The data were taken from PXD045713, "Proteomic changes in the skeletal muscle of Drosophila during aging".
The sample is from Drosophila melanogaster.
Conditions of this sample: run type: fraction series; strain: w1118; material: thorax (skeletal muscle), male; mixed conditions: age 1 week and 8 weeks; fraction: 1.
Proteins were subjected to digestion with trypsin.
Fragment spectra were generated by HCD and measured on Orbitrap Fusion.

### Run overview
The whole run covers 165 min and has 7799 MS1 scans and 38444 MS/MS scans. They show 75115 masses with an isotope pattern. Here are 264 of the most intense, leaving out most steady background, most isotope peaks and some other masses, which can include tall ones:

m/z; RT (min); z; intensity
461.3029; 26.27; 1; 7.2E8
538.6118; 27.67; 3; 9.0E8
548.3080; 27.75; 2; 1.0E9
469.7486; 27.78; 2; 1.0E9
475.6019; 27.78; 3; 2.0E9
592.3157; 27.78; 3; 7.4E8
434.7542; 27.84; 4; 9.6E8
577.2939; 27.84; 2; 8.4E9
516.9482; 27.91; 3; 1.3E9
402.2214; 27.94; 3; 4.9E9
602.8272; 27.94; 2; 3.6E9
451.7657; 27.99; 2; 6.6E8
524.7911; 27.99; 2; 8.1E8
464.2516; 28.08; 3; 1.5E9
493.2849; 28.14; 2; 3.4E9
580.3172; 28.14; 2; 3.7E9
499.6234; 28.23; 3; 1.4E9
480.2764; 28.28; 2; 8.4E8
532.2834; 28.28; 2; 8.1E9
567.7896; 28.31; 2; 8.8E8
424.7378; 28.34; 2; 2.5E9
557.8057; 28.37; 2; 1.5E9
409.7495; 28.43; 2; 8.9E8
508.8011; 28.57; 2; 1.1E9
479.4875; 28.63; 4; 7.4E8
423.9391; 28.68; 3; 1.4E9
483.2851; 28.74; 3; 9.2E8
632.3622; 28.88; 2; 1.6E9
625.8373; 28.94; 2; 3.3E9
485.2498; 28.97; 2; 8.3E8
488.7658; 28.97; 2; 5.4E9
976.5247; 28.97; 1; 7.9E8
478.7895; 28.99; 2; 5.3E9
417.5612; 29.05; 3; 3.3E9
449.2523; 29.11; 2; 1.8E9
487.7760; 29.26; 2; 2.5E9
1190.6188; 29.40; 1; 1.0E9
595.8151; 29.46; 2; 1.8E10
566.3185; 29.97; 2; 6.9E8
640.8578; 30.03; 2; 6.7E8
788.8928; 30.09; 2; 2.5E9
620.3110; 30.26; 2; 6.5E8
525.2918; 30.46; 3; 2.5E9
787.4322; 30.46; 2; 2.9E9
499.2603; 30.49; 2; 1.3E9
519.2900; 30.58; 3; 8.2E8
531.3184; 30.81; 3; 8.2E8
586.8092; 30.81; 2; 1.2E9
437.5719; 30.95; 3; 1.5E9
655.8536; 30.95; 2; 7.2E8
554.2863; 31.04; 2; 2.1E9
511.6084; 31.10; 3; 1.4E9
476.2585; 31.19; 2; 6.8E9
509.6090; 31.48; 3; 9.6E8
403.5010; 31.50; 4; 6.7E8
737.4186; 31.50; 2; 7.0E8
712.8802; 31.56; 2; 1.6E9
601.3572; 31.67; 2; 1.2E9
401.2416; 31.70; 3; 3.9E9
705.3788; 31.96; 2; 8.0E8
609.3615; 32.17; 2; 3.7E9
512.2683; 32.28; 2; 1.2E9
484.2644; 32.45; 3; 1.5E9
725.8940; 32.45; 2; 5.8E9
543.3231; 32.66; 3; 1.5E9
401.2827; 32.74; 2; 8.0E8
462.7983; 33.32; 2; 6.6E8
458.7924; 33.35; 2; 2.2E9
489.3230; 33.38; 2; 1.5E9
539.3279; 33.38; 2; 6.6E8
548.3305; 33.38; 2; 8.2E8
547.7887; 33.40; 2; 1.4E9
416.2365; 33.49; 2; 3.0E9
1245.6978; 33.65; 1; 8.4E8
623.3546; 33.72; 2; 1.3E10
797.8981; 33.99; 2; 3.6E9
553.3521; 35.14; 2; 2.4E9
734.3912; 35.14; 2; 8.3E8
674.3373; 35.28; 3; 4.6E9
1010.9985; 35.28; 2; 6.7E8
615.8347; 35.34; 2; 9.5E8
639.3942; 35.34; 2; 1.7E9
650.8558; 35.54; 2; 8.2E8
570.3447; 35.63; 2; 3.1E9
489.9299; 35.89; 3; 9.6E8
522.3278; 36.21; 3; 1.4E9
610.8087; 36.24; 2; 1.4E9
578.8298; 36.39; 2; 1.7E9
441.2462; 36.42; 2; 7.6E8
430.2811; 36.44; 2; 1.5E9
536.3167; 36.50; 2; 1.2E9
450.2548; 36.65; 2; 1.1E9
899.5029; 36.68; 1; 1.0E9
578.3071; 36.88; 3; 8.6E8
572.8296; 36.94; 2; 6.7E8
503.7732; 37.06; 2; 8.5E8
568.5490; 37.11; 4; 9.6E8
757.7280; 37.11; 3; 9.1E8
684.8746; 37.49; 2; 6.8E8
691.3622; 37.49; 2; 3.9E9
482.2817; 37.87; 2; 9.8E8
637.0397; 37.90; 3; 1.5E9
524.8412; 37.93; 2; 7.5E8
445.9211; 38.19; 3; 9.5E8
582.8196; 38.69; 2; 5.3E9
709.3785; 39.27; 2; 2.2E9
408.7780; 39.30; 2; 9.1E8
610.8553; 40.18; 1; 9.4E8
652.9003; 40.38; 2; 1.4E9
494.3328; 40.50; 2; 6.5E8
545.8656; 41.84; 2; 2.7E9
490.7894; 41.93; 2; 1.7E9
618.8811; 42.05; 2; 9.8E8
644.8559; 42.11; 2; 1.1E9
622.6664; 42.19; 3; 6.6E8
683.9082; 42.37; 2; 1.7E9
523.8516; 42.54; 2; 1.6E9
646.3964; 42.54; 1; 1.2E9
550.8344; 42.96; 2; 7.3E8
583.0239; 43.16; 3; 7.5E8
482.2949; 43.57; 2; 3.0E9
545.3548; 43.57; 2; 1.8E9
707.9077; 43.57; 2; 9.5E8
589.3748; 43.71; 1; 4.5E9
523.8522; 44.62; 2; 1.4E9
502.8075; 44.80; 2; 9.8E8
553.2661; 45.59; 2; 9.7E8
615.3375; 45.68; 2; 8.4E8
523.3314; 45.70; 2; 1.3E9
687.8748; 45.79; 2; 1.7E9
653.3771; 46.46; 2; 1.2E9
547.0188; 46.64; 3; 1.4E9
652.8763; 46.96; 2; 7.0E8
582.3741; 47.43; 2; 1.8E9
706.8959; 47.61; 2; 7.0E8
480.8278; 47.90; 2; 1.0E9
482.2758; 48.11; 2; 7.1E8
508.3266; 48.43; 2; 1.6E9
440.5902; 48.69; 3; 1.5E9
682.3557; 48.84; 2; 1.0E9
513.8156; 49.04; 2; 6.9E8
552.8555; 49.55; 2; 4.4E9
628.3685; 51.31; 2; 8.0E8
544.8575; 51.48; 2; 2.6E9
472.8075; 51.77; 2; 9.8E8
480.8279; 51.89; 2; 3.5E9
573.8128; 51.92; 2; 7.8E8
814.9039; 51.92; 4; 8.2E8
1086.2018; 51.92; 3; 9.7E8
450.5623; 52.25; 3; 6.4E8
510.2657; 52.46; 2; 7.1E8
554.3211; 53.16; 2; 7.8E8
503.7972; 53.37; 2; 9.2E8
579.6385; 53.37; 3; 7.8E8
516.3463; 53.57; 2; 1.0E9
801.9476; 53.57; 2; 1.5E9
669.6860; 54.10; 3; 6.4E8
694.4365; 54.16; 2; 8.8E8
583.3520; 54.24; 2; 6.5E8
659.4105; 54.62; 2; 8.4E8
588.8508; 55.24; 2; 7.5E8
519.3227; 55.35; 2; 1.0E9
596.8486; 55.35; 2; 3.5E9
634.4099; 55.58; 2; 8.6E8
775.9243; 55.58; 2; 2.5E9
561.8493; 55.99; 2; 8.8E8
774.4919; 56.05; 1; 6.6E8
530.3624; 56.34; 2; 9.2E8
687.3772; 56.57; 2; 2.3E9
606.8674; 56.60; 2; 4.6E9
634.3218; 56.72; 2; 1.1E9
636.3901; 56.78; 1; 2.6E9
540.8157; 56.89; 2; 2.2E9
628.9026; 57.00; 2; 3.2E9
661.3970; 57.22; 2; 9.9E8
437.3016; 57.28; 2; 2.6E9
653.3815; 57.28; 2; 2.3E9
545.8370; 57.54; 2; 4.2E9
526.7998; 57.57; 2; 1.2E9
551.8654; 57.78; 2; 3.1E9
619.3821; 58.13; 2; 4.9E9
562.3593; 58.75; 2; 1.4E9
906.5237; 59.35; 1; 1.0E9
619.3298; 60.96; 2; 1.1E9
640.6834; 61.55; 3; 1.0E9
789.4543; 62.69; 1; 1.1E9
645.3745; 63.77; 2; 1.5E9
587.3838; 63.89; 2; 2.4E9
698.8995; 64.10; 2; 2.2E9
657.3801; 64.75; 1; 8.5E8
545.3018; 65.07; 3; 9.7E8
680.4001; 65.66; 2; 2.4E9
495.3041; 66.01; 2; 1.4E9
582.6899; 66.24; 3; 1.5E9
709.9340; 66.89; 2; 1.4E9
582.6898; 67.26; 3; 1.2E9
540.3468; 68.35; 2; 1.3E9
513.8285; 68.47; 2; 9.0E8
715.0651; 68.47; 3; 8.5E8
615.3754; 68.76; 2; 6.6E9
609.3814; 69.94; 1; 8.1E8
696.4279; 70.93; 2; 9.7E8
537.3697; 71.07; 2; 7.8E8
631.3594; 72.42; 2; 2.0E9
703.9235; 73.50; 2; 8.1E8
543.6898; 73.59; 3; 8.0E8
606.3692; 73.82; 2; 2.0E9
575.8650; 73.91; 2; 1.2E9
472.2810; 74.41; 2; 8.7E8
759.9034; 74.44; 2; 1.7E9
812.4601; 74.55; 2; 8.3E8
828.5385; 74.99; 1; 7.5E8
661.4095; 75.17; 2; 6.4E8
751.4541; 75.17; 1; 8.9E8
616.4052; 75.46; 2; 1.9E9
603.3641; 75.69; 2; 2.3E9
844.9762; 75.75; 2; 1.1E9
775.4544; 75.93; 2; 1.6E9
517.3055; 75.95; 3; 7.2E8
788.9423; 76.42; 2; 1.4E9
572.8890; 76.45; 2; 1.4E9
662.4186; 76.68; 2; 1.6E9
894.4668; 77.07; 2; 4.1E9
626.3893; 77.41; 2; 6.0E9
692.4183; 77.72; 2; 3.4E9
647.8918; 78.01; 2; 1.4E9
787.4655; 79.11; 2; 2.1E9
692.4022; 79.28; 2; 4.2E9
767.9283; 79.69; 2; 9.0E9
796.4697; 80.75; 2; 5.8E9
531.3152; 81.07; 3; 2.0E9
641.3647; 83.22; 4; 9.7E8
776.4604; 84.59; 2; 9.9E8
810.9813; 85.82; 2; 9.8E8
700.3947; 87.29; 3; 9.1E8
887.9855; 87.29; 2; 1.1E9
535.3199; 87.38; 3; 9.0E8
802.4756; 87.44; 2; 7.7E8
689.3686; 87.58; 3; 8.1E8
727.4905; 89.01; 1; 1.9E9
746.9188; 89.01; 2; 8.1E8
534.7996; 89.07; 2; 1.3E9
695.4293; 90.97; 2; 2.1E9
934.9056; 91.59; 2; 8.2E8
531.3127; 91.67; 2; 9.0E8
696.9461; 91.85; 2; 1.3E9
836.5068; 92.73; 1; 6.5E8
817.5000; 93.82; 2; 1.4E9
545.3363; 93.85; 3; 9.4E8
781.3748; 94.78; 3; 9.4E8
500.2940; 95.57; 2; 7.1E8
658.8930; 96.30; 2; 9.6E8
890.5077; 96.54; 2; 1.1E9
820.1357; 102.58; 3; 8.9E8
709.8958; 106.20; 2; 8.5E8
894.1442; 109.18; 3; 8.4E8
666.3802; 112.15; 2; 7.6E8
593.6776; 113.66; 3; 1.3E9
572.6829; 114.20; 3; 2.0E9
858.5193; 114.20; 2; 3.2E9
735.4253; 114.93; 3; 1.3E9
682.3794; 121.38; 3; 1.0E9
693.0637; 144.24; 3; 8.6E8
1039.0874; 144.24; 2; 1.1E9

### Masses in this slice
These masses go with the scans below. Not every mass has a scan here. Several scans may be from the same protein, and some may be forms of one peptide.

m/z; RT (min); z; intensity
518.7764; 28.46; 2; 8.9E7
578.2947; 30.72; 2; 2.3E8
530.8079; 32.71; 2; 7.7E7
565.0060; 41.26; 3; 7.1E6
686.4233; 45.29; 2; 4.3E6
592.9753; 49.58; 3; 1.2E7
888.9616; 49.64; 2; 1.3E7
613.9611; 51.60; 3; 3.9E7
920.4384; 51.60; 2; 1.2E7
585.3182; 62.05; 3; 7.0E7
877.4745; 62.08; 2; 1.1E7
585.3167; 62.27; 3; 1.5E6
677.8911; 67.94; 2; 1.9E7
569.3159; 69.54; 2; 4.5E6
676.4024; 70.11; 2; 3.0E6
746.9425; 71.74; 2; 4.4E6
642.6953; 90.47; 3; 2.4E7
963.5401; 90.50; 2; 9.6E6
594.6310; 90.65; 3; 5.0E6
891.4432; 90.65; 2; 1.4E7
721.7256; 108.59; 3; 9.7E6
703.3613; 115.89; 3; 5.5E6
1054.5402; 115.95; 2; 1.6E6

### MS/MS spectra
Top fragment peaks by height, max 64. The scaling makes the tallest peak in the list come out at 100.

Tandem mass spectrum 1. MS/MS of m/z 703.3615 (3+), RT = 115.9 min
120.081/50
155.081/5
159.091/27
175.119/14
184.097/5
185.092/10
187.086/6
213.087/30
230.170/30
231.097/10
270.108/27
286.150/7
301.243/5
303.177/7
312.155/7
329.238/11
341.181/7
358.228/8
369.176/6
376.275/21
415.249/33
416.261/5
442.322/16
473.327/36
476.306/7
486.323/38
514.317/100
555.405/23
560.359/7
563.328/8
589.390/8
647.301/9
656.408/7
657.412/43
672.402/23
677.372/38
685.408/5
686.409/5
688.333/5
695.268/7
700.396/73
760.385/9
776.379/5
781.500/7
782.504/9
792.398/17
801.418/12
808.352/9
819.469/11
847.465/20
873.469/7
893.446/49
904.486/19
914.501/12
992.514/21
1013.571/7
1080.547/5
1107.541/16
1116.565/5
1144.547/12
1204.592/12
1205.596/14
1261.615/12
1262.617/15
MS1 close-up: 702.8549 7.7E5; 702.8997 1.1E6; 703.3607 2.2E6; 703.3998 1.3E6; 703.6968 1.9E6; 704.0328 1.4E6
Interpretation: (tmt)-GAGVWFGPDVTDNFLQR, probability 99%
Peaks accounted for: Imm-F 120.081 | internal GP 155.081 | Imm-W 159.091 | y1 175.119 | internal PD-CO 185.092 | internal PD 213.087 | cleaved tag 230.170 | internal GPD 270.108 | y2-NH3 286.150 | y2 303.177 | internal PDV 312.155 | b2 358.228 | internal GPDV 369.176 | b3 415.249 | y3 416.261 | a4 486.323 | b4 514.317 | y4 563.328 | a5 672.402 | y5 677.372 | b5 700.396 | y6 792.398 | a6 819.469 | b6 847.465 | y7 893.446 | b7 904.486 | y8 992.514 | y9 1107.541 | b9 1116.565 | y10 1204.592 | y10 isotope 1205.596 | y11 1261.615 | y11 isotope 1262.617

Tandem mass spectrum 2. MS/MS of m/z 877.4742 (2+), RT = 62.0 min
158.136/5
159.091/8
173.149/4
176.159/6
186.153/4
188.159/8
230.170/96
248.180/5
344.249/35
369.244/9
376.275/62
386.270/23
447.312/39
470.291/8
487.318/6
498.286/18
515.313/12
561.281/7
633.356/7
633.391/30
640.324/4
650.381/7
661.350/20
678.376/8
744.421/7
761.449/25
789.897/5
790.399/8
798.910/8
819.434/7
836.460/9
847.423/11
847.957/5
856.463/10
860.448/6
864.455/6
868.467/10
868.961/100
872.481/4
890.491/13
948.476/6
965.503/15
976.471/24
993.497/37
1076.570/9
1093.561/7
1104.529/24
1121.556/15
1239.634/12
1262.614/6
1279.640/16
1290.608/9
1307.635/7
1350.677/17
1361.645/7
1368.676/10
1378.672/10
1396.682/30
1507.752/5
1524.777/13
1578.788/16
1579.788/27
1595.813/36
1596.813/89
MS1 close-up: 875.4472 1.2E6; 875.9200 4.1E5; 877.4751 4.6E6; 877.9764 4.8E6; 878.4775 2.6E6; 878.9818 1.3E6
Interpretation: (tmt)-REYWEQWAK(tmt), probability 99%
Peaks accounted for: Imm-W 159.091 | cleaved tag 230.170 | y1 376.275 | b1 386.270 | y2 447.312 | a2 487.318 | b2-NH3 498.286 | b2 515.313 | b6++ 561.281 | y3 633.391 | a3 650.381 | b3-NH3 661.350 | b3 678.376 | y4-NH3 744.421 | y4 761.449 | a4 836.460 | b4-NH3 847.423 | b4 864.455 | precursor-H2O++ 868.467 | precursor-NH3++ 868.961 | y5-H2O 872.481 | y5 890.491 | a5 965.503 | b5-NH3 976.471 | b5 993.497 | y6 1076.570 | a6 1093.561 | b6-NH3 1104.529 | b6 1121.556 | y7 1239.634 | a7 1279.640 | b7-NH3 1290.608 | b7 1307.635 | y8-H2O 1350.677 | b8-NH3 1361.645 | y8 1368.676 | b8 1378.672

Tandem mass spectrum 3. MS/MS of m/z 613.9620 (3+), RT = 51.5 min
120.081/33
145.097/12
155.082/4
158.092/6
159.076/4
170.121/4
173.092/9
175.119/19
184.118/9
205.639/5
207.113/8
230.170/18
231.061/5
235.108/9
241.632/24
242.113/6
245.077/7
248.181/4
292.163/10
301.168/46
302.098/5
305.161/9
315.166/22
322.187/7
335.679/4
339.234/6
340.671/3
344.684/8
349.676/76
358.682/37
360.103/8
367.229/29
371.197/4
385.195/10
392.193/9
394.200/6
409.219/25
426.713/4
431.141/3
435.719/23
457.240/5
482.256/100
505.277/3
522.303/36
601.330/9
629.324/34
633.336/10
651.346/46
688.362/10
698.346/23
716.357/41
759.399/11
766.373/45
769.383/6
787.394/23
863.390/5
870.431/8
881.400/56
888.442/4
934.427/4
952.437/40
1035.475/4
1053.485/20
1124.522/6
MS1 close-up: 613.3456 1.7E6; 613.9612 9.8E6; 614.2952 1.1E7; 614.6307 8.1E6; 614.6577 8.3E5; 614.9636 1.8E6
Interpretation: (tmt)-HDFSATADDELSFR, probability 99%
Peaks accounted for: Imm-F 120.081 | internal AT-CO 145.097 | internal AT-H2O 155.082 | y1-NH3 158.092 | internal SA 159.076 | internal AT 173.092 | y1 175.119 | b1++ 184.118 | internal FS-CO 207.113 | cleaved tag 230.170 | internal DD 231.061 | internal FS 235.108 | b2++ 241.632 | internal DE 245.077 | internal ADD 302.098 | y2-NH3 305.161 | b3++ 315.166 | y2 322.187 | a1 339.234 | b4-H2O++ 349.676 | b4++ 358.682 | internal DDE 360.103 | b1 367.229 | b5-H2O++ 385.195 | y3-NH3 392.193 | b5++ 394.200 | y3 409.219 | internal ADDE 431.141 | b6-H2O++ 435.719 | b2 482.256 | y4-NH3 505.277 | y4 522.303 | a3 601.330 | b3 629.324 | y5-H2O 633.336 | y5 651.346 | a4 688.362 | b4-H2O 698.346 | b4 716.357 | a5 759.399 | y6 766.373 | b5-H2O 769.383 | b5 787.394 | y7-H2O 863.390 | b6-H2O 870.431 | y7 881.400 | b6 888.442 | y8-H2O 934.427 | y8 952.437 | y9-H2O 1035.475 | y9 1053.485 | y10 1124.522

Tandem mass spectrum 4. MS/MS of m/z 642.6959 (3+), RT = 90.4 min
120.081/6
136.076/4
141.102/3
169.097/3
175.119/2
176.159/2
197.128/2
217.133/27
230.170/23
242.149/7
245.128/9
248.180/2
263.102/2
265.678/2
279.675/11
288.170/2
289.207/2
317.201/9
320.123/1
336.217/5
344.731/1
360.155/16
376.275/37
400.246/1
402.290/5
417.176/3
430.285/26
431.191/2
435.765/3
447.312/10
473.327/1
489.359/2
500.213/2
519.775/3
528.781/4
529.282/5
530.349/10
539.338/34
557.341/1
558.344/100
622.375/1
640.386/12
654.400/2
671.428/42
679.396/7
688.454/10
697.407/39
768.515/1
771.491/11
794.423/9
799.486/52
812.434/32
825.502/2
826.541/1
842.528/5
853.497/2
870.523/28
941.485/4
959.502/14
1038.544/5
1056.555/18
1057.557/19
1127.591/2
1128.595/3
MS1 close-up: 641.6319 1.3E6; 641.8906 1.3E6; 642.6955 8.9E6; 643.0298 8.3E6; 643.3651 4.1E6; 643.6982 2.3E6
Interpretation: (tmt)-SLQLQAPFDGTYK(tmt), probability 99%
Peaks accounted for: Imm-F 120.081 | Imm-Y 136.076 | internal AP-CO 141.102 | internal AP 169.097 | internal PF-CO 217.133 | cleaved tag 230.170 | internal LQ 242.149 | internal PF 245.128 | internal FD 263.102 | a1 289.207 | b1 317.201 | internal FDG 320.123 | internal PFD 360.155 | y1 376.275 | a2 402.290 | internal PFDG 417.176 | b2 430.285 | internal APFD 431.191 | y7-H2O++ 519.775 | y7++ 528.781 | y7++ isotope 529.282 | a3 530.349 | y2 539.338 | b3 558.344 | y3-H2O 622.375 | y3 640.386 | b4-NH3 654.400 | b4 671.428 | y4-H2O 679.396 | y4 697.407 | a5 771.491 | y5-H2O 794.423 | b5 799.486 | y5 812.434 | a6 842.528 | b6-NH3 853.497 | b6 870.523 | y6-H2O 941.485 | y6 959.502 | y7-H2O 1038.544 | y7 1056.555 | y7 isotope 1057.557 | y8 1127.591 | y8 isotope 1128.595

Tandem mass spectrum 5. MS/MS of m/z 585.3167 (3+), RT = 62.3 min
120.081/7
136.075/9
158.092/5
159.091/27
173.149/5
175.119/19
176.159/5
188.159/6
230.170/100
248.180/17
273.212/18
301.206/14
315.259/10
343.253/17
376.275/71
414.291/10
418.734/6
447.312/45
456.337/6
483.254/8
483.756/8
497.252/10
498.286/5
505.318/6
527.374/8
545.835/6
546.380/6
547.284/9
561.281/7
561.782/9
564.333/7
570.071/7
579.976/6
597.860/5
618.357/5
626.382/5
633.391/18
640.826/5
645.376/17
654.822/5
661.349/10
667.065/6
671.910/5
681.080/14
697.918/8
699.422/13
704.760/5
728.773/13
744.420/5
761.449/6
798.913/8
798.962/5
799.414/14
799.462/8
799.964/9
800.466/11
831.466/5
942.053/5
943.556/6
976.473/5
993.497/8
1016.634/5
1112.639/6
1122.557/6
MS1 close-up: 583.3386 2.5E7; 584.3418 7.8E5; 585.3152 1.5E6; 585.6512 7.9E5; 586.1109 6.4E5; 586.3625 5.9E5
The same neutral mass as scan 2, in a different charge state and at about the same time. Recurring here: that scan's b5, b6++, y1, y2, y3 and y4.
Interpretation: (tmt)-REYWEQWAK(tmt), probability 98%
Peaks accounted for: Imm-Y 136.075 | Imm-W 159.091 | cleaved tag 230.170 | y1 376.275 | y2 447.312 | b5++ 497.252 | b2-NH3 498.286 | b6++ 561.281 | b6++ isotope 561.782 | y3 633.391 | b3-NH3 661.349 | y4-NH3 744.420 | y4 761.449 | b5-NH3 976.473 | b5 993.497

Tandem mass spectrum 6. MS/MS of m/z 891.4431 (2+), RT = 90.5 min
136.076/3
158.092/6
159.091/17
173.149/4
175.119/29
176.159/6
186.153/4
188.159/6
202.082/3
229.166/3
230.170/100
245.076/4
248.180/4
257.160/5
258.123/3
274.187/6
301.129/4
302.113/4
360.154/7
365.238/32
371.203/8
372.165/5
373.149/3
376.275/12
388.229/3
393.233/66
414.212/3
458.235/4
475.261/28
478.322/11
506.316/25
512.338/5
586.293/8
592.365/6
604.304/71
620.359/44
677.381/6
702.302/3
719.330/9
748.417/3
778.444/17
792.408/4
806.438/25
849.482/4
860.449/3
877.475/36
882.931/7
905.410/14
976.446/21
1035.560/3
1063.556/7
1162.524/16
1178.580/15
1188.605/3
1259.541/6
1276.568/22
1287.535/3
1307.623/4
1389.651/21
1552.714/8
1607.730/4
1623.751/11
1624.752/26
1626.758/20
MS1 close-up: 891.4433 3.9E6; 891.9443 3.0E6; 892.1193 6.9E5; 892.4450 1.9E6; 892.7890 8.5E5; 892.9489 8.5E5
Interpretation: (tmt)-YINWAWDESNVR, probability 99%
Peaks accounted for: Imm-Y 136.076 | y1-NH3 158.092 | Imm-W 159.091 | y1 175.119 | internal SN 202.082 | cleaved tag 230.170 | internal DE 245.076 | y2-NH3 257.160 | internal WA 258.123 | y2 274.187 | internal NW 301.129 | internal WD 302.113 | a1 365.238 | y3-NH3 371.203 | internal NWA 372.165 | internal AWD 373.149 | y3 388.229 | b1 393.233 | internal INW 414.212 | y4-NH3 458.235 | y4 475.261 | a2 478.322 | b2 506.316 | y5-H2O 586.293 | a3 592.365 | y5 604.304 | b3 620.359 | y6-NH3 702.302 | y6 719.330 | a4 778.444 | b4 806.438 | a5 849.482 | b5-NH3 860.449 | b5 877.475 | precursor-NH3++ 882.931 | y7 905.410 | y8 976.446 | a6 1035.560 | b6 1063.556 | y9 1162.524 | b7 1178.580 | y10-NH3 1259.541 | y10 1276.568 | b8 1307.623 | y11 1389.651

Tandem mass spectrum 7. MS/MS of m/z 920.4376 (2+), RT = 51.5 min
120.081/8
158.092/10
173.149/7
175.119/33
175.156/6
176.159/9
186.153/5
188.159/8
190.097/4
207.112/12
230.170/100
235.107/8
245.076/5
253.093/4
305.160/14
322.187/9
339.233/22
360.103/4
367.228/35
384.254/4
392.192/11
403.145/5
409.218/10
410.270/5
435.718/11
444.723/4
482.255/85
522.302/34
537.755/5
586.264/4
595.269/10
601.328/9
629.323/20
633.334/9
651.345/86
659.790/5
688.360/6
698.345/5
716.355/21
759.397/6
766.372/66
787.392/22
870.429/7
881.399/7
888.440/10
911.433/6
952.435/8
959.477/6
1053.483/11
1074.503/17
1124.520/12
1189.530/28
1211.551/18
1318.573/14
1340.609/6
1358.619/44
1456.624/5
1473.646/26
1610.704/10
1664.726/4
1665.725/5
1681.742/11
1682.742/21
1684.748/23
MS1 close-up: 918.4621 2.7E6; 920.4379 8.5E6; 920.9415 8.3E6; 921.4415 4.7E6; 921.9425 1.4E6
The same neutral mass as scan 3, at another charge and at about the same time. Shared peaks include scan 3's y3, y4, y5, y6, y7, y8, y9 and y10.
Interpretation: (tmt)-HDFSATADDELSFR, probability 99%
Peaks accounted for: Imm-F 120.081 | y1-NH3 158.092 | y1 175.119 | internal FS-CO 207.112 | cleaved tag 230.170 | internal FS 235.107 | internal DE 245.076 | y2-NH3 305.160 | y2 322.187 | a1 339.233 | internal DDE 360.103 | b1 367.228 | y3-NH3 392.192 | internal TADD 403.145 | y3 409.218 | b2 482.255 | y4 522.302 | b8++ 537.755 | b9-H2O++ 586.264 | b9++ 595.269 | a3 601.328 | b3 629.323 | y5-H2O 633.334 | y5 651.345 | b10++ 659.790 | a4 688.360 | b4-H2O 698.345 | b4 716.355 | a5 759.397 | y6 766.372 | b5 787.392 | b6-H2O 870.429 | y7 881.399 | b6 888.440 | precursor-H2O++ 911.433 | y8 952.435 | b7 959.477 | y9 1053.483 | b8 1074.503 | y10 1124.520 | b9 1189.530 | y11 1211.551 | b10 1318.573 | y12-H2O 1340.609 | y12 1358.619 | y13-NH3 1456.624 | y13 1473.646

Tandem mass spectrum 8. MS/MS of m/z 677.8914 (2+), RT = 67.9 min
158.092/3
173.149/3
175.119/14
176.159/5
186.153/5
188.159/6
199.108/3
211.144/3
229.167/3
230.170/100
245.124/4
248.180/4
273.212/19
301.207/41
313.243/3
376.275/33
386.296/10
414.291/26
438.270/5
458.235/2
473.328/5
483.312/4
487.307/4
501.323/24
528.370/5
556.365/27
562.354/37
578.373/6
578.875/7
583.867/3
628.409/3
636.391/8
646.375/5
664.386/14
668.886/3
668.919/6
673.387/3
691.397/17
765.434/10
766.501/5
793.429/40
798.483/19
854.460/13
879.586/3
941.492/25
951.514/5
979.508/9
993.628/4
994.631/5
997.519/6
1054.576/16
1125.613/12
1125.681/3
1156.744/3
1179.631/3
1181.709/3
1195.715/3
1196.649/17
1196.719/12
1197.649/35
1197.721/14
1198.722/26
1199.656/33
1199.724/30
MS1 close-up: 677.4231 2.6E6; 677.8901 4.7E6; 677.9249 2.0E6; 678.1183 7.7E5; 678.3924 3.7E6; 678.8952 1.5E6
Interpretation: (tmt)-ALSYEWK(tmt), probability 99%
Peaks accounted for: cleaved tag 230.170 | a1 273.212 | b1 301.207 | y1 376.275 | a2 386.296 | b2 414.291 | a3 473.328 | b3-H2O 483.312 | b3 501.323 | y2 562.354 | a4 636.391 | b4-H2O 646.375 | b4 664.386 | precursor-H2O++ 668.886 | y3-H2O 673.387 | y3 691.397 | a5 765.434 | b5 793.429 | y4 854.460 | y5 941.492 | a6 951.514 | b6 979.508 | y6 1054.576

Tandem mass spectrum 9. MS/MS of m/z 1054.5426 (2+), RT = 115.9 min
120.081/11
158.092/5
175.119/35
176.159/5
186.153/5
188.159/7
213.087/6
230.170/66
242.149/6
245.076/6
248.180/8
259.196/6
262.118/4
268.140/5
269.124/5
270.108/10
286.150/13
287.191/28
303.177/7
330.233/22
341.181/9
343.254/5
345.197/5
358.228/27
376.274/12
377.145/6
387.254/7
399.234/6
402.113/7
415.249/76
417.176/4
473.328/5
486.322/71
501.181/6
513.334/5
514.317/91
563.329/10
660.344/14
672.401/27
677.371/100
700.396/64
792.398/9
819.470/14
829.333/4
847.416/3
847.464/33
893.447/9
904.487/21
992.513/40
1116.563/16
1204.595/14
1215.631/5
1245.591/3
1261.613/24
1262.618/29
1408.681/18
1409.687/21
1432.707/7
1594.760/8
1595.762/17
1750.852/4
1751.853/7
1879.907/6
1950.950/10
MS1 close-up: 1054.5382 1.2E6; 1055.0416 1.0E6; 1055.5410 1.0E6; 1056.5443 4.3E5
Same neutral mass as scan 1, at another charge and at about the same time. Recurring here: scan 1's y2, y4, y5, y6, y7, y8, y10 and y11.
Interpretation: (tmt)-GAGVWFGPDVTDNFLQR, probability 99%
Peaks accounted for: Imm-F 120.081 | y1-NH3 158.092 | y1 175.119 | internal PD 213.087 | cleaved tag 230.170 | internal LQ 242.149 | a1 259.196 | internal NF 262.118 | internal GPD 270.108 | y2-NH3 286.150 | b1 287.191 | y2 303.177 | a2 330.233 | b2 358.228 | internal DNF 377.145 | a3 387.254 | y3-NH3 399.234 | b3 415.249 | internal FGPD 417.176 | a4 486.322 | b4 514.317 | y4 563.329 | y5-NH3 660.344 | a5 672.401 | y5 677.371 | b5 700.396 | y6 792.398 | a6 819.470 | y14++ 847.416 | b6 847.464 | y7 893.447 | b7 904.487 | y8 992.513 | b9 1116.563 | y10 1204.595 | b10 1215.631 | y11 1261.613 | y11 isotope 1262.618 | y12 1408.681 | y12 isotope 1409.687 | y13 1594.760 | y15 1750.852 | y15 isotope 1751.853

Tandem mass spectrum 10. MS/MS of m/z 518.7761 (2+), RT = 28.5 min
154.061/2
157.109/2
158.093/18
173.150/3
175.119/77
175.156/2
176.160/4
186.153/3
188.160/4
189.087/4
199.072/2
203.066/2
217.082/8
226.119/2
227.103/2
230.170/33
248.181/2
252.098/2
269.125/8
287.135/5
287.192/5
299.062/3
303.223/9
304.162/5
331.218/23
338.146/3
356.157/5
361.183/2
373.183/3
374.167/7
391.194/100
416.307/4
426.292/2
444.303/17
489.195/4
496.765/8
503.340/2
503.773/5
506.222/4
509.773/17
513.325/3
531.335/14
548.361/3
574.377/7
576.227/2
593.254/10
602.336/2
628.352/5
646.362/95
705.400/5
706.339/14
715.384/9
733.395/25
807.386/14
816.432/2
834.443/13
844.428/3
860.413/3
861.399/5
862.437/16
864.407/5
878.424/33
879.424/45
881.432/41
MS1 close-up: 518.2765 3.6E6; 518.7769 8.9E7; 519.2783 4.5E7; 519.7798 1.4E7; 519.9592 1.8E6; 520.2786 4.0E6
Interpretation: (tmt)-TLSDSER, probability 99%
Peaks accounted for: y1-H2O 157.109 | y1-NH3 158.093 | y1 175.119 | internal SE-CO 189.087 | internal SE-H2O 199.072 | internal SD 203.066 | internal SE 217.082 | cleaved tag 230.170 | y2-NH3 287.135 | a1 303.223 | y2 304.162 | b1 331.218 | y3-H2O 373.183 | y3-NH3 374.167 | y3 391.194 | a2 416.307 | b2-H2O 426.292 | b2 444.303 | y4-NH3 489.195 | a3 503.340 | y4 506.222 | precursor-H2O++ 509.773 | b3-H2O 513.325 | b3 531.335 | y5-NH3 576.227 | y5 593.254 | b4-H2O 628.352 | b4 646.362 | a5 705.400 | y6 706.339 | b5-H2O 715.384 | b5 733.395 | a6 834.443 | b6-H2O 844.428 | b6 862.437

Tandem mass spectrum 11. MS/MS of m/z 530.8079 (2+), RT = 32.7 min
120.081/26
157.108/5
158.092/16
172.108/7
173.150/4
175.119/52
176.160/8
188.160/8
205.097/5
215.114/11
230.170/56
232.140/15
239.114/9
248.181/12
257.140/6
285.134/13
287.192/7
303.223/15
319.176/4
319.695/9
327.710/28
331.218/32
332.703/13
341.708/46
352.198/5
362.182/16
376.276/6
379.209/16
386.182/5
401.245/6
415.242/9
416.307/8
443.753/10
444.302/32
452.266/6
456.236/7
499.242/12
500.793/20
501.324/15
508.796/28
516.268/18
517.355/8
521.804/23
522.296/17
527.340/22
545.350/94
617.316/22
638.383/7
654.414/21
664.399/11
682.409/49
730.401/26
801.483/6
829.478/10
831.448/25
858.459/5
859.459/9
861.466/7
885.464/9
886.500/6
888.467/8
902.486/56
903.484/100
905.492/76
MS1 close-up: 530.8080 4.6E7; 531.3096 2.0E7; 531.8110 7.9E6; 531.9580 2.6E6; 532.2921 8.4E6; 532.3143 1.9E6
Interpretation: (tmt)-TLTHFGR, probability 99%
Peaks accounted for: Imm-F 120.081 | y1-H2O 157.108 | y1-NH3 158.092 | y1 175.119 | internal FG 205.097 | y2-NH3 215.114 | cleaved tag 230.170 | y2 232.140 | internal TH 239.114 | internal HF-CO 257.140 | internal HF 285.134 | a1 303.223 | b1 331.218 | b4-H2O++ 332.703 | b4++ 341.708 | internal LTH 352.198 | y3-NH3 362.182 | y3 379.209 | internal THF 386.182 | b5++ 415.242 | a2 416.307 | b6++ 443.753 | b2 444.302 | y4-NH3 499.242 | y4 516.268 | a3 517.355 | precursor-H2O++ 521.804 | precursor-NH3++ 522.296 | b3-H2O 527.340 | b3 545.350 | y5 617.316 | a4 654.414 | b4-H2O 664.399 | b4 682.409 | y6 730.401 | a5 801.483 | b5 829.478 | b6 886.500

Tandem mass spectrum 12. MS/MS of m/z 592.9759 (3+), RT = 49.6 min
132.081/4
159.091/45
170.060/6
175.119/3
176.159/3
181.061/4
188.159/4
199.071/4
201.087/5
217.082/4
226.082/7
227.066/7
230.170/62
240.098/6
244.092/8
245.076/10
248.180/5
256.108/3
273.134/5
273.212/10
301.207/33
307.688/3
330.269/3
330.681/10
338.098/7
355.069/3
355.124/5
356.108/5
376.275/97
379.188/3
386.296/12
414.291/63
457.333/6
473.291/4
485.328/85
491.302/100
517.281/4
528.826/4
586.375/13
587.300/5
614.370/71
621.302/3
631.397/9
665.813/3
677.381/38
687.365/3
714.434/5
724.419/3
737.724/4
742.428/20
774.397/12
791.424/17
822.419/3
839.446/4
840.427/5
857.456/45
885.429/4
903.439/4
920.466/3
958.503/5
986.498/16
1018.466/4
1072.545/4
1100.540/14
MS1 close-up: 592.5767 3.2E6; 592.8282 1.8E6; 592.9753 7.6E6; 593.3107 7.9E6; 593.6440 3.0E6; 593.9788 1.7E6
Interpretation: (tmt)-AIAEQDENWDK(tmt), probability 99%
Peaks accounted for: Imm-W 159.091 | internal AE 201.087 | internal DE-CO 217.082 | internal DE-H2O 227.066 | cleaved tag 230.170 | internal QD 244.092 | internal DE 245.076 | a1 273.212 | b1 301.207 | y3-NH3++ 330.681 | y1 376.275 | a2 386.296 | b2 414.291 | a3 457.333 | y2-H2O 473.291 | b3 485.328 | y2 491.302 | a4 586.375 | precursor-NH3+++ 587.300 | b4 614.370 | y3 677.381 | a5 714.434 | b5-H2O 724.419 | b5 742.428 | y4-NH3 774.397 | y4 791.424 | b6-H2O 839.446 | b6-NH3 840.427 | b6 857.456 | y5-NH3 903.439 | y5 920.466 | a7 958.503 | b7 986.498 | y6-NH3 1018.466 | a8 1072.545 | b8 1100.540

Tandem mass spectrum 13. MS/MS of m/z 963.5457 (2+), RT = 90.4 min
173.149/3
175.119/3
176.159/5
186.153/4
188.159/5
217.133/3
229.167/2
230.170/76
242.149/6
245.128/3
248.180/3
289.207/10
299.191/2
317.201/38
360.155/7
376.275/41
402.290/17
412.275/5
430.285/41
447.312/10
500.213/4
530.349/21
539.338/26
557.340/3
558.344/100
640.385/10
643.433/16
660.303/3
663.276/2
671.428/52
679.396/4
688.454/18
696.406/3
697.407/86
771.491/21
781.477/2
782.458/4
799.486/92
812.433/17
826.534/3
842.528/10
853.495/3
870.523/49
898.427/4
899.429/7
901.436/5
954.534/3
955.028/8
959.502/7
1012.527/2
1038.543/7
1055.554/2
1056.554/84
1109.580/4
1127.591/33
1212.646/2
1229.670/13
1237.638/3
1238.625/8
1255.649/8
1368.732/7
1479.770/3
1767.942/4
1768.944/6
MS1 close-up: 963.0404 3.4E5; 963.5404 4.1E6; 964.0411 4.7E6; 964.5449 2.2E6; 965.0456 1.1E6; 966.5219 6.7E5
The same neutral mass as scan 4, in a different charge state and at about the same time. The peaks in common include that scan's y1, y2, y3, y4, y5, y6, y7 and y8.
Interpretation: (tmt)-SLQLQAPFDGTYK(tmt), probability 90%
Peaks accounted for: internal PF-CO 217.133 | cleaved tag 230.170 | internal LQ 242.149 | internal PF 245.128 | a1 289.207 | b1 317.201 | internal PFD 360.155 | y1 376.275 | a2 402.290 | b2-H2O 412.275 | b2 430.285 | a3 530.349 | y2 539.338 | b3 558.344 | y3 640.385 | a4 643.433 | b4 671.428 | y4-H2O 679.396 | y4 697.407 | a5 771.491 | b5-H2O 781.477 | b5-NH3 782.458 | b5 799.486 | y5 812.433 | a6 842.528 | b6-NH3 853.495 | b6 870.523 | precursor-H2O++ 954.534 | precursor-NH3++ 955.028 | y6 959.502 | y7-H2O 1038.543 | y7 1056.554 | y8-H2O 1109.580 | y8 1127.591 | b9-NH3 1212.646 | b9 1229.670 | y9-H2O 1237.638 | y9-NH3 1238.625 | y9 1255.649 | y10 1368.732 | y11-NH3 1479.770

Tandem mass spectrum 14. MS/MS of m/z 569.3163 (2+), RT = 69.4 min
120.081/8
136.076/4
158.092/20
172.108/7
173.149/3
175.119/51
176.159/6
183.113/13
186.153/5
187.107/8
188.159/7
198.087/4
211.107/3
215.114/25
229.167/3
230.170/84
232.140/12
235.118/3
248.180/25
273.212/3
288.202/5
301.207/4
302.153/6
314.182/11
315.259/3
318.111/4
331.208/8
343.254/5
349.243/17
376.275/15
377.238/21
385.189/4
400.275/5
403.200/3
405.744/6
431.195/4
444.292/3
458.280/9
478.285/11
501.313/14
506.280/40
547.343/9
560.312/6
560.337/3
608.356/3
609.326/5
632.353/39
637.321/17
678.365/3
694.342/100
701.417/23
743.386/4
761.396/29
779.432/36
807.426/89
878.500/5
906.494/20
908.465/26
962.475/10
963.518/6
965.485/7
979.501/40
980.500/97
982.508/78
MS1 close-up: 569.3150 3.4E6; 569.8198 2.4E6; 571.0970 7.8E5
Interpretation: (tmt)-FEMGLVGR, probability 99%
Peaks accounted for: Imm-F 120.081 | y1-NH3 158.092 | y1 175.119 | y2-NH3 215.114 | cleaved tag 230.170 | y2 232.140 | internal MGL 302.153 | y3-NH3 314.182 | internal EMG 318.111 | y3 331.208 | a1 349.243 | b1 377.238 | internal EMGL 431.195 | y4 444.292 | a2 478.285 | y5 501.313 | b2 506.280 | precursor-H2O++ 560.312 | a3 609.326 | y6 632.353 | b3 637.321 | b4 694.342 | y7-H2O 743.386 | y7 761.396 | a5 779.432 | b5 807.426 | a6 878.500 | b6 906.494 | b7 963.518

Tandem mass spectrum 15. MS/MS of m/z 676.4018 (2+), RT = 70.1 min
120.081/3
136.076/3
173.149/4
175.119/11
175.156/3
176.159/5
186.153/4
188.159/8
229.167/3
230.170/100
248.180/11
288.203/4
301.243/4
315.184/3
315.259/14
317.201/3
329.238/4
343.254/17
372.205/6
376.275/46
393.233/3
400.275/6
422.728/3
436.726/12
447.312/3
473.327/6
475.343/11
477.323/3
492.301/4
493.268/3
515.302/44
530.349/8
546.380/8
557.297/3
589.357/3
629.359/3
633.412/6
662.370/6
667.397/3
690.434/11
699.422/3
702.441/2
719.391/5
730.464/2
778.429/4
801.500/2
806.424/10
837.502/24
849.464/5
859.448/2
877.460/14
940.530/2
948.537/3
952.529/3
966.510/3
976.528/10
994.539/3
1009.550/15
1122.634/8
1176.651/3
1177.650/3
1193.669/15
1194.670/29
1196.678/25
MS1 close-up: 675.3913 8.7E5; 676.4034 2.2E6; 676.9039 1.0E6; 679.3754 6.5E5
Interpretation: (tmt)-LGDFGSAVK(tmt), probability 99%
Peaks accounted for: Imm-F 120.081 | cleaved tag 230.170 | a1 315.259 | b1 343.254 | y1 376.275 | b2 400.275 | y2 475.343 | b3 515.302 | y3 546.380 | y4 633.412 | b4 662.370 | precursor-H2O++ 667.397 | y5 690.434 | b5 719.391 | a6 778.429 | b6 806.424 | y6 837.502 | a7 849.464 | b7-H2O 859.448 | b7 877.460 | a8 948.537 | y7 952.529 | b8 976.528 | y8 1009.550

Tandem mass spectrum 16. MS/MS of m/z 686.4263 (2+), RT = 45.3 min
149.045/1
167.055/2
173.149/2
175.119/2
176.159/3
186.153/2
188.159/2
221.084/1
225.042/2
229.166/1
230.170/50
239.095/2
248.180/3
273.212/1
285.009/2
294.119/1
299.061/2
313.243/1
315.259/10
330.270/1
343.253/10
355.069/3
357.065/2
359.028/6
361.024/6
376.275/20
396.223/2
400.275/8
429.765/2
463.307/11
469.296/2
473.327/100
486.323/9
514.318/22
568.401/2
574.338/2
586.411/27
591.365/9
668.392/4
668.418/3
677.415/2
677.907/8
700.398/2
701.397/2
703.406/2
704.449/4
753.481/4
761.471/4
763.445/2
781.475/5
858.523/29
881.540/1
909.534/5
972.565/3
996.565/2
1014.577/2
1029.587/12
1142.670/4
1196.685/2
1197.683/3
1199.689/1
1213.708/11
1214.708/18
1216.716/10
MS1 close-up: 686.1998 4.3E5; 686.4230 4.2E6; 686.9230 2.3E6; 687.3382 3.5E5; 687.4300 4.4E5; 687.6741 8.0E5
Interpretation: (tmt)-IGNPGLQSK(tmt), probability 90%
Peaks accounted for: cleaved tag 230.170 | a1 315.259 | b1 343.253 | y1 376.275 | internal PGLQ 396.223 | b2 400.275 | y6++ 429.765 | y2 463.307 | a3 486.323 | b3 514.318 | y3-NH3 574.338 | y3 591.365 | b5 668.392 | precursor-H2O++ 677.415 | precursor-NH3++ 677.907 | y4 704.449 | a6 753.481 | y5 761.471 | b6 781.475 | y6 858.523 | a7 881.540 | b7 909.534 | y7 972.565 | b8 996.565 | y8 1029.587

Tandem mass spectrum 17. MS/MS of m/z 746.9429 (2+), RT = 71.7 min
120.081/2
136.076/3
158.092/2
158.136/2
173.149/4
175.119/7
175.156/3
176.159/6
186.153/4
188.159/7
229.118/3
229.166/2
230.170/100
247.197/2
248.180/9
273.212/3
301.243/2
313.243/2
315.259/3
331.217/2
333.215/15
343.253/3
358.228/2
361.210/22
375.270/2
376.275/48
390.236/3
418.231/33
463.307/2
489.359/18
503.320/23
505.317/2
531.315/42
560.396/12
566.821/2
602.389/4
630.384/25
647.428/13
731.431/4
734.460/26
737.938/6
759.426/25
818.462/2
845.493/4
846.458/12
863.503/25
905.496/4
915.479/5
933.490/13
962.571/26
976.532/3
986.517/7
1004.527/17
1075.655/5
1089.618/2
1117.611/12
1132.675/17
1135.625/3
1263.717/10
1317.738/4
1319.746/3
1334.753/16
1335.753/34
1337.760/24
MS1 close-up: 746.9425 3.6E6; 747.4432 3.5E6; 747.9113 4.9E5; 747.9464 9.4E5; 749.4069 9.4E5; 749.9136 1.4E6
Interpretation: (tmt)-MGIVESSALK(tmt), probability 99%
Peaks accounted for: internal VE 229.118 | cleaved tag 230.170 | a1 333.215 | b1 361.210 | y1 376.275 | a2 390.236 | b2 418.231 | y2 489.359 | a3 503.320 | b3 531.315 | y3 560.396 | a4 602.389 | b4 630.384 | y4 647.428 | a5 731.431 | y5 734.460 | precursor-H2O++ 737.938 | b5 759.426 | a6 818.462 | y6-H2O 845.493 | b6 846.458 | y6 863.503 | a7 905.496 | b7-H2O 915.479 | b7 933.490 | y7 962.571 | a8 976.532 | b8-H2O 986.517 | b8 1004.527 | y8 1075.655 | a9 1089.618 | b9 1117.611 | y9 1132.675

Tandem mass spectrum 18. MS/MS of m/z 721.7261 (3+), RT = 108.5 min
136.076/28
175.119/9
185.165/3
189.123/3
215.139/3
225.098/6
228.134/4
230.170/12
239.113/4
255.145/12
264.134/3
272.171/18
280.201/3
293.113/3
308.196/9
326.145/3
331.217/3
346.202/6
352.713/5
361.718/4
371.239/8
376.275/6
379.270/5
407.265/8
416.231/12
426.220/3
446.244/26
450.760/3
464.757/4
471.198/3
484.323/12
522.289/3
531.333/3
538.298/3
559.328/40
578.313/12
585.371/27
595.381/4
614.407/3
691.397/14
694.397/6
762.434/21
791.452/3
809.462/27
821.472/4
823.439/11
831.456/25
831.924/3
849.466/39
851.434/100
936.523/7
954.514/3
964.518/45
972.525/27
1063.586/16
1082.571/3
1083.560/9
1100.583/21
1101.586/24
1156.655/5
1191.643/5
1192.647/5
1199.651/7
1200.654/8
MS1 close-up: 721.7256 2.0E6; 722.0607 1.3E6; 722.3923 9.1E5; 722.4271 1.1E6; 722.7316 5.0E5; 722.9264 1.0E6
Interpretation: (tmt)-TDLYELVQYSHTIVPR, probability 99%
Peaks accounted for: Imm-Y 136.076 | y1 175.119 | internal TI 215.139 | internal SH 225.098 | internal VQ 228.134 | cleaved tag 230.170 | internal HT 239.113 | y2-NH3 255.145 | y2 272.171 | internal YE 293.113 | internal SHT 326.145 | b1 331.217 | y6-H2O++ 352.713 | y6++ 361.718 | y3 371.239 | b2 446.244 | y4 484.323 | a3 531.333 | b3 559.328 | y5 585.371 | y7-H2O 791.452 | y7 809.462 | a5 823.439 | b5 851.434 | a6 936.523 | y8-H2O 954.514 | b6 964.518 | y8 972.525 | b7 1063.586 | y9-H2O 1082.571 | y9-NH3 1083.560 | y9 1100.583 | y9 isotope 1101.586 | b8 1191.643 | b8 isotope 1192.647 | y10 1199.651 | y10 isotope 1200.654

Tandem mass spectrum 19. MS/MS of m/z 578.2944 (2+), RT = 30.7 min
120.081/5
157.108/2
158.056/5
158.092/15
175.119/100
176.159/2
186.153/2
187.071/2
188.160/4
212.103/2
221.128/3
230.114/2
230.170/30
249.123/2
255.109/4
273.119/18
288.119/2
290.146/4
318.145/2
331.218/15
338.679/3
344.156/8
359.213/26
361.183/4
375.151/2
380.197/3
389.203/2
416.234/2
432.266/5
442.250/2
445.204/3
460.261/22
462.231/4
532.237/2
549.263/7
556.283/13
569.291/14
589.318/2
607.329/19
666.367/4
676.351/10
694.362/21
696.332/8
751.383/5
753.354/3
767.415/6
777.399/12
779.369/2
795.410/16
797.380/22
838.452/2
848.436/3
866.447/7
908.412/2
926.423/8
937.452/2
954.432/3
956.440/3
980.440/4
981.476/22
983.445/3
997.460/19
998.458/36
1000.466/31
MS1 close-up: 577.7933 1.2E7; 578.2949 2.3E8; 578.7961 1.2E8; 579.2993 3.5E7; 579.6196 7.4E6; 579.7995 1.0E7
Interpretation: (tmt)-ETFSTADR, probability 99%
Peaks accounted for: Imm-F 120.081 | y1-H2O 157.108 | y1-NH3 158.092 | y1 175.119 | internal AD 187.071 | internal TF-CO 221.128 | cleaved tag 230.170 | internal TF 249.123 | y2-NH3 273.119 | internal TAD 288.119 | y2 290.146 | a1 331.218 | y3-NH3 344.156 | b1 359.213 | y3 361.183 | internal STAD 375.151 | a2 432.266 | b2-H2O 442.250 | y4-NH3 445.204 | b2 460.261 | y4 462.231 | y5-NH3 532.237 | y5 549.263 | precursor-H2O++ 569.291 | b3-H2O 589.318 | b3 607.329 | a4 666.367 | b4-H2O 676.351 | b4 694.362 | y6 696.332 | a5 767.415 | b5-H2O 777.399 | y7-H2O 779.369 | b5 795.410 | y7 797.380 | a6 838.452 | b6-H2O 848.436 | b6 866.447 | b7 981.476

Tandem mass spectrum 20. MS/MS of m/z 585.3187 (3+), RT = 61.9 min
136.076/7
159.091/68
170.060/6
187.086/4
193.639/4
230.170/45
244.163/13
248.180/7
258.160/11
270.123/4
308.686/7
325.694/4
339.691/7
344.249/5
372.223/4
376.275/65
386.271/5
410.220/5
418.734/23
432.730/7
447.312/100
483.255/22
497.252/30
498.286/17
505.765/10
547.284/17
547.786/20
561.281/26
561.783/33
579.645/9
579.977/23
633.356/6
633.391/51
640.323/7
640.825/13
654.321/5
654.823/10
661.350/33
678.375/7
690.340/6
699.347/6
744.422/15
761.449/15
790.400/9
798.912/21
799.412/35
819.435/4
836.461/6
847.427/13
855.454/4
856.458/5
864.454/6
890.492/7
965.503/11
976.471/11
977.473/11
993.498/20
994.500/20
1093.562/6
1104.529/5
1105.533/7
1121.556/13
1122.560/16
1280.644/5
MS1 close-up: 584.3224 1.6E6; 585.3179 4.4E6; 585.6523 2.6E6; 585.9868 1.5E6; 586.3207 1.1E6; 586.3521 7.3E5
Same neutral mass as scan 2, at another charge and at about the same time. Recurring here: scan 2's b5, b6, b6++, y1, y2, y3, y4 and y5.
Interpretation: (tmt)-REYWEQWAK(tmt), probability 99%
Peaks accounted for: Imm-Y 136.076 | Imm-W 159.091 | b1++ 193.639 | cleaved tag 230.170 | b2++ 258.160 | y3-NH3++ 308.686 | b3++ 339.691 | y1 376.275 | b1 386.271 | b4++ 432.730 | y2 447.312 | b5++ 497.252 | b2-NH3 498.286 | b6++ 561.281 | b6++ isotope 561.783 | precursor-NH3+++ 579.645 | y3 633.391 | b7++ 654.321 | b3-NH3 661.350 | b3 678.375 | y4-NH3 744.422 | y4 761.449 | a4 836.461 | b4-NH3 847.427 | b4 864.454 | y5 890.492 | a5 965.503 | b5-NH3 976.471 | b5-NH3 isotope 977.473 | b5 993.498 | b5 isotope 994.500 | a6 1093.562 | b6-NH3 1104.529 | b6-NH3 isotope 1105.533 | b6 1121.556 | b6 isotope 1122.560

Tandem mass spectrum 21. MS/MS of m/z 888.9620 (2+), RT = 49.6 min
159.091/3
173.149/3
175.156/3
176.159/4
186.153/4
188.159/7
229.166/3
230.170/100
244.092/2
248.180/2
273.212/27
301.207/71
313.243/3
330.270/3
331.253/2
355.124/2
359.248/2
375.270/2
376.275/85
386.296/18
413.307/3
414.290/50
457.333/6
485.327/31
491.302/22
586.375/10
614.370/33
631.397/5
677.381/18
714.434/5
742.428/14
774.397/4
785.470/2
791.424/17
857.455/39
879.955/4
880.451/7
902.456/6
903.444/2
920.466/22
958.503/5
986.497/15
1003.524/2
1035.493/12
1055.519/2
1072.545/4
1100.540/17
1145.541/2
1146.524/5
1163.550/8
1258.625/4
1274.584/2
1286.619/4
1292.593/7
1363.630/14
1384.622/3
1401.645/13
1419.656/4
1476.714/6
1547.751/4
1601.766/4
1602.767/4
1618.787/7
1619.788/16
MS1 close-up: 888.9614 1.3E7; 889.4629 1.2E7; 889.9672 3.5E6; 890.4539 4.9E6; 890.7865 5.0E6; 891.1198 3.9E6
The same neutral mass as scan 12, at another charge and at about the same time. Shared peaks include scan 12's b6, b7, b8, y1, y2, y3, y4 and y5.
Interpretation: (tmt)-AIAEQDENWDK(tmt), probability 99%
Peaks accounted for: Imm-W 159.091 | cleaved tag 230.170 | internal QD 244.092 | a1 273.212 | b1 301.207 | y1-NH3 359.248 | y1 376.275 | a2 386.296 | b2 414.290 | a3 457.333 | b3 485.327 | y2 491.302 | a4 586.375 | b4 614.370 | y3 677.381 | a5 714.434 | b5 742.428 | y4-NH3 774.397 | y4 791.424 | b6 857.455 | precursor-H2O++ 879.955 | precursor-NH3++ 880.451 | y5-H2O 902.456 | y5-NH3 903.444 | y5 920.466 | a7 958.503 | b7 986.497 | y6 1035.493 | a8 1072.545 | b8 1100.540 | y7-H2O 1145.541 | y7-NH3 1146.524 | y7 1163.550 | a9 1258.625 | y8-H2O 1274.584 | b9 1286.619 | y8 1292.593 | y9 1363.630 | b10-NH3 1384.622 | b10 1401.645 | y10 1476.714

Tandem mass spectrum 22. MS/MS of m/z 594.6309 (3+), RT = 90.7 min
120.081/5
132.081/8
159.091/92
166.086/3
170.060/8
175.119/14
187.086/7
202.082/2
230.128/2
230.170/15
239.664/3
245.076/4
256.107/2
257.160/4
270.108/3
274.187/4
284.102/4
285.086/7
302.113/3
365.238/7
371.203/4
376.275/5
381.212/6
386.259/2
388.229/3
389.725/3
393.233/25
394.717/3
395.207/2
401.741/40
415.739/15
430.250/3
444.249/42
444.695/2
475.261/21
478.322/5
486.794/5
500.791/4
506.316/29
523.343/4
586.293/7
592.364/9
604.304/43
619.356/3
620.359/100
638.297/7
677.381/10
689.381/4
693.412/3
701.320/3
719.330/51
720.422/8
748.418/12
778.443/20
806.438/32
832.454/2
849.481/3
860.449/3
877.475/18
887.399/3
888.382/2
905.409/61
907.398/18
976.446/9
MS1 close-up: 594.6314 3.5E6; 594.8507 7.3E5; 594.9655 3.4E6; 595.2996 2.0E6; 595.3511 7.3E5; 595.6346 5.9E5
The same neutral mass as scan 6, in a different charge state and at about the same time. Recurring here: scan 6's y1, y2, y3, y4, y5, y6, y7 and y8.
Interpretation: (tmt)-YINWAWDESNVR, probability 99%
Peaks accounted for: Imm-W 159.091 | y1 175.119 | internal SN 202.082 | cleaved tag 230.170 | internal DE 245.076 | y2-NH3 257.160 | y2 274.187 | internal WD 302.113 | a1 365.238 | y3-NH3 371.203 | y3 388.229 | b1 393.233 | y7-NH3++ 444.695 | y4 475.261 | a2 478.322 | b2 506.316 | y5-H2O 586.293 | a3 592.364 | y5 604.304 | b3 620.359 | y6-H2O 701.320 | y6 719.330 | a4 778.443 | b4 806.438 | a5 849.481 | b5-NH3 860.449 | b5 877.475 | y7-H2O 887.399 | y7-NH3 888.382 | y7 905.409 | y8 976.446

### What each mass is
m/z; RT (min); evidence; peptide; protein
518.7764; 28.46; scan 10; (tmt)-TLSDSER; LD23856p (Q7K4T8)
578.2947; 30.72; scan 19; (tmt)-ETFSTADR; glutamyl aminopeptidase (C7LAE2)
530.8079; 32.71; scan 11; (tmt)-TLTHFGR; LD23856p (Q7K4T8)
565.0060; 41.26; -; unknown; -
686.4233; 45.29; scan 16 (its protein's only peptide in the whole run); (tmt)-IGNPGLQSK(tmt); tst (rests on one peptide)
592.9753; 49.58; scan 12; (tmt)-AIAEQDENWDK(tmt); RE65032p (Q6AWP5)
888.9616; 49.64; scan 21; (tmt)-AIAEQDENWDK(tmt); RE65032p (Q6AWP5)
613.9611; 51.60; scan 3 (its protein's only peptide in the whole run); (tmt)-HDFSATADDELSFR; drk (rests on one peptide)
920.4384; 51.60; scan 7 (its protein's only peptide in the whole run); (tmt)-HDFSATADDELSFR; drk (rests on one peptide)
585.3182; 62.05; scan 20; (tmt)-REYWEQWAK(tmt); LD23856p (Q7K4T8)
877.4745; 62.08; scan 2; (tmt)-REYWEQWAK(tmt); LD23856p (Q7K4T8)
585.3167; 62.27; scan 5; (tmt)-REYWEQWAK(tmt); LD23856p (Q7K4T8)
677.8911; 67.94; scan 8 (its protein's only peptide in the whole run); (tmt)-ALSYEWK(tmt); AMPKalpha (rests on one peptide)
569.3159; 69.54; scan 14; (tmt)-FEMGLVGR; Prosalpha7
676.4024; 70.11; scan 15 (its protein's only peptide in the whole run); (tmt)-LGDFGSAVK(tmt); Mekk1 (rests on one peptide)
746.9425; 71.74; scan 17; (tmt)-MGIVESSALK(tmt); rdgC
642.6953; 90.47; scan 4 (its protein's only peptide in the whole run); (tmt)-SLQLQAPFDGTYK(tmt); VhaAC45 (rests on one peptide)
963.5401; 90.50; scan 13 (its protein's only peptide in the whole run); (tmt)-SLQLQAPFDGTYK(tmt); VhaAC45 (rests on one peptide)
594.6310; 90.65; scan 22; (tmt)-YINWAWDESNVR; glutamyl aminopeptidase (C7LAE2)
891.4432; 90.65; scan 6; (tmt)-YINWAWDESNVR; glutamyl aminopeptidase (C7LAE2)
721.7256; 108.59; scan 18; (tmt)-TDLYELVQYSHTIVPR; RE65032p (Q6AWP5)
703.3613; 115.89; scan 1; (tmt)-GAGVWFGPDVTDNFLQR; rdgC
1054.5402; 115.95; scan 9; (tmt)-GAGVWFGPDVTDNFLQR; rdgC

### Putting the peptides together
- Scans 1, 9 and 17: 2 peptides of Serine/threonine-protein phosphatase rdgC (rdgC, P40421). These scans cover residues 334-350 and 424-433 of its 661 residues.
- Scans 2, 5, 10, 11 and 20: 3 peptides of LD23856p (FBgn 33734, Q7K4T8). These scans cover residues 306-312, 404-410 and 448-456 of its 458 residues.
- Scans 6, 19 and 22: 2 peptides of glutamyl aminopeptidase (CG32473-RC, C7LAE2). These scans cover residues 708-715 and 895-906 of its 1025 residues.
- Scans 12, 18 and 21: 2 peptides of RE65032p (Q6AWP5). These scans cover residues 125-140 and 591-601 of its 841 residues.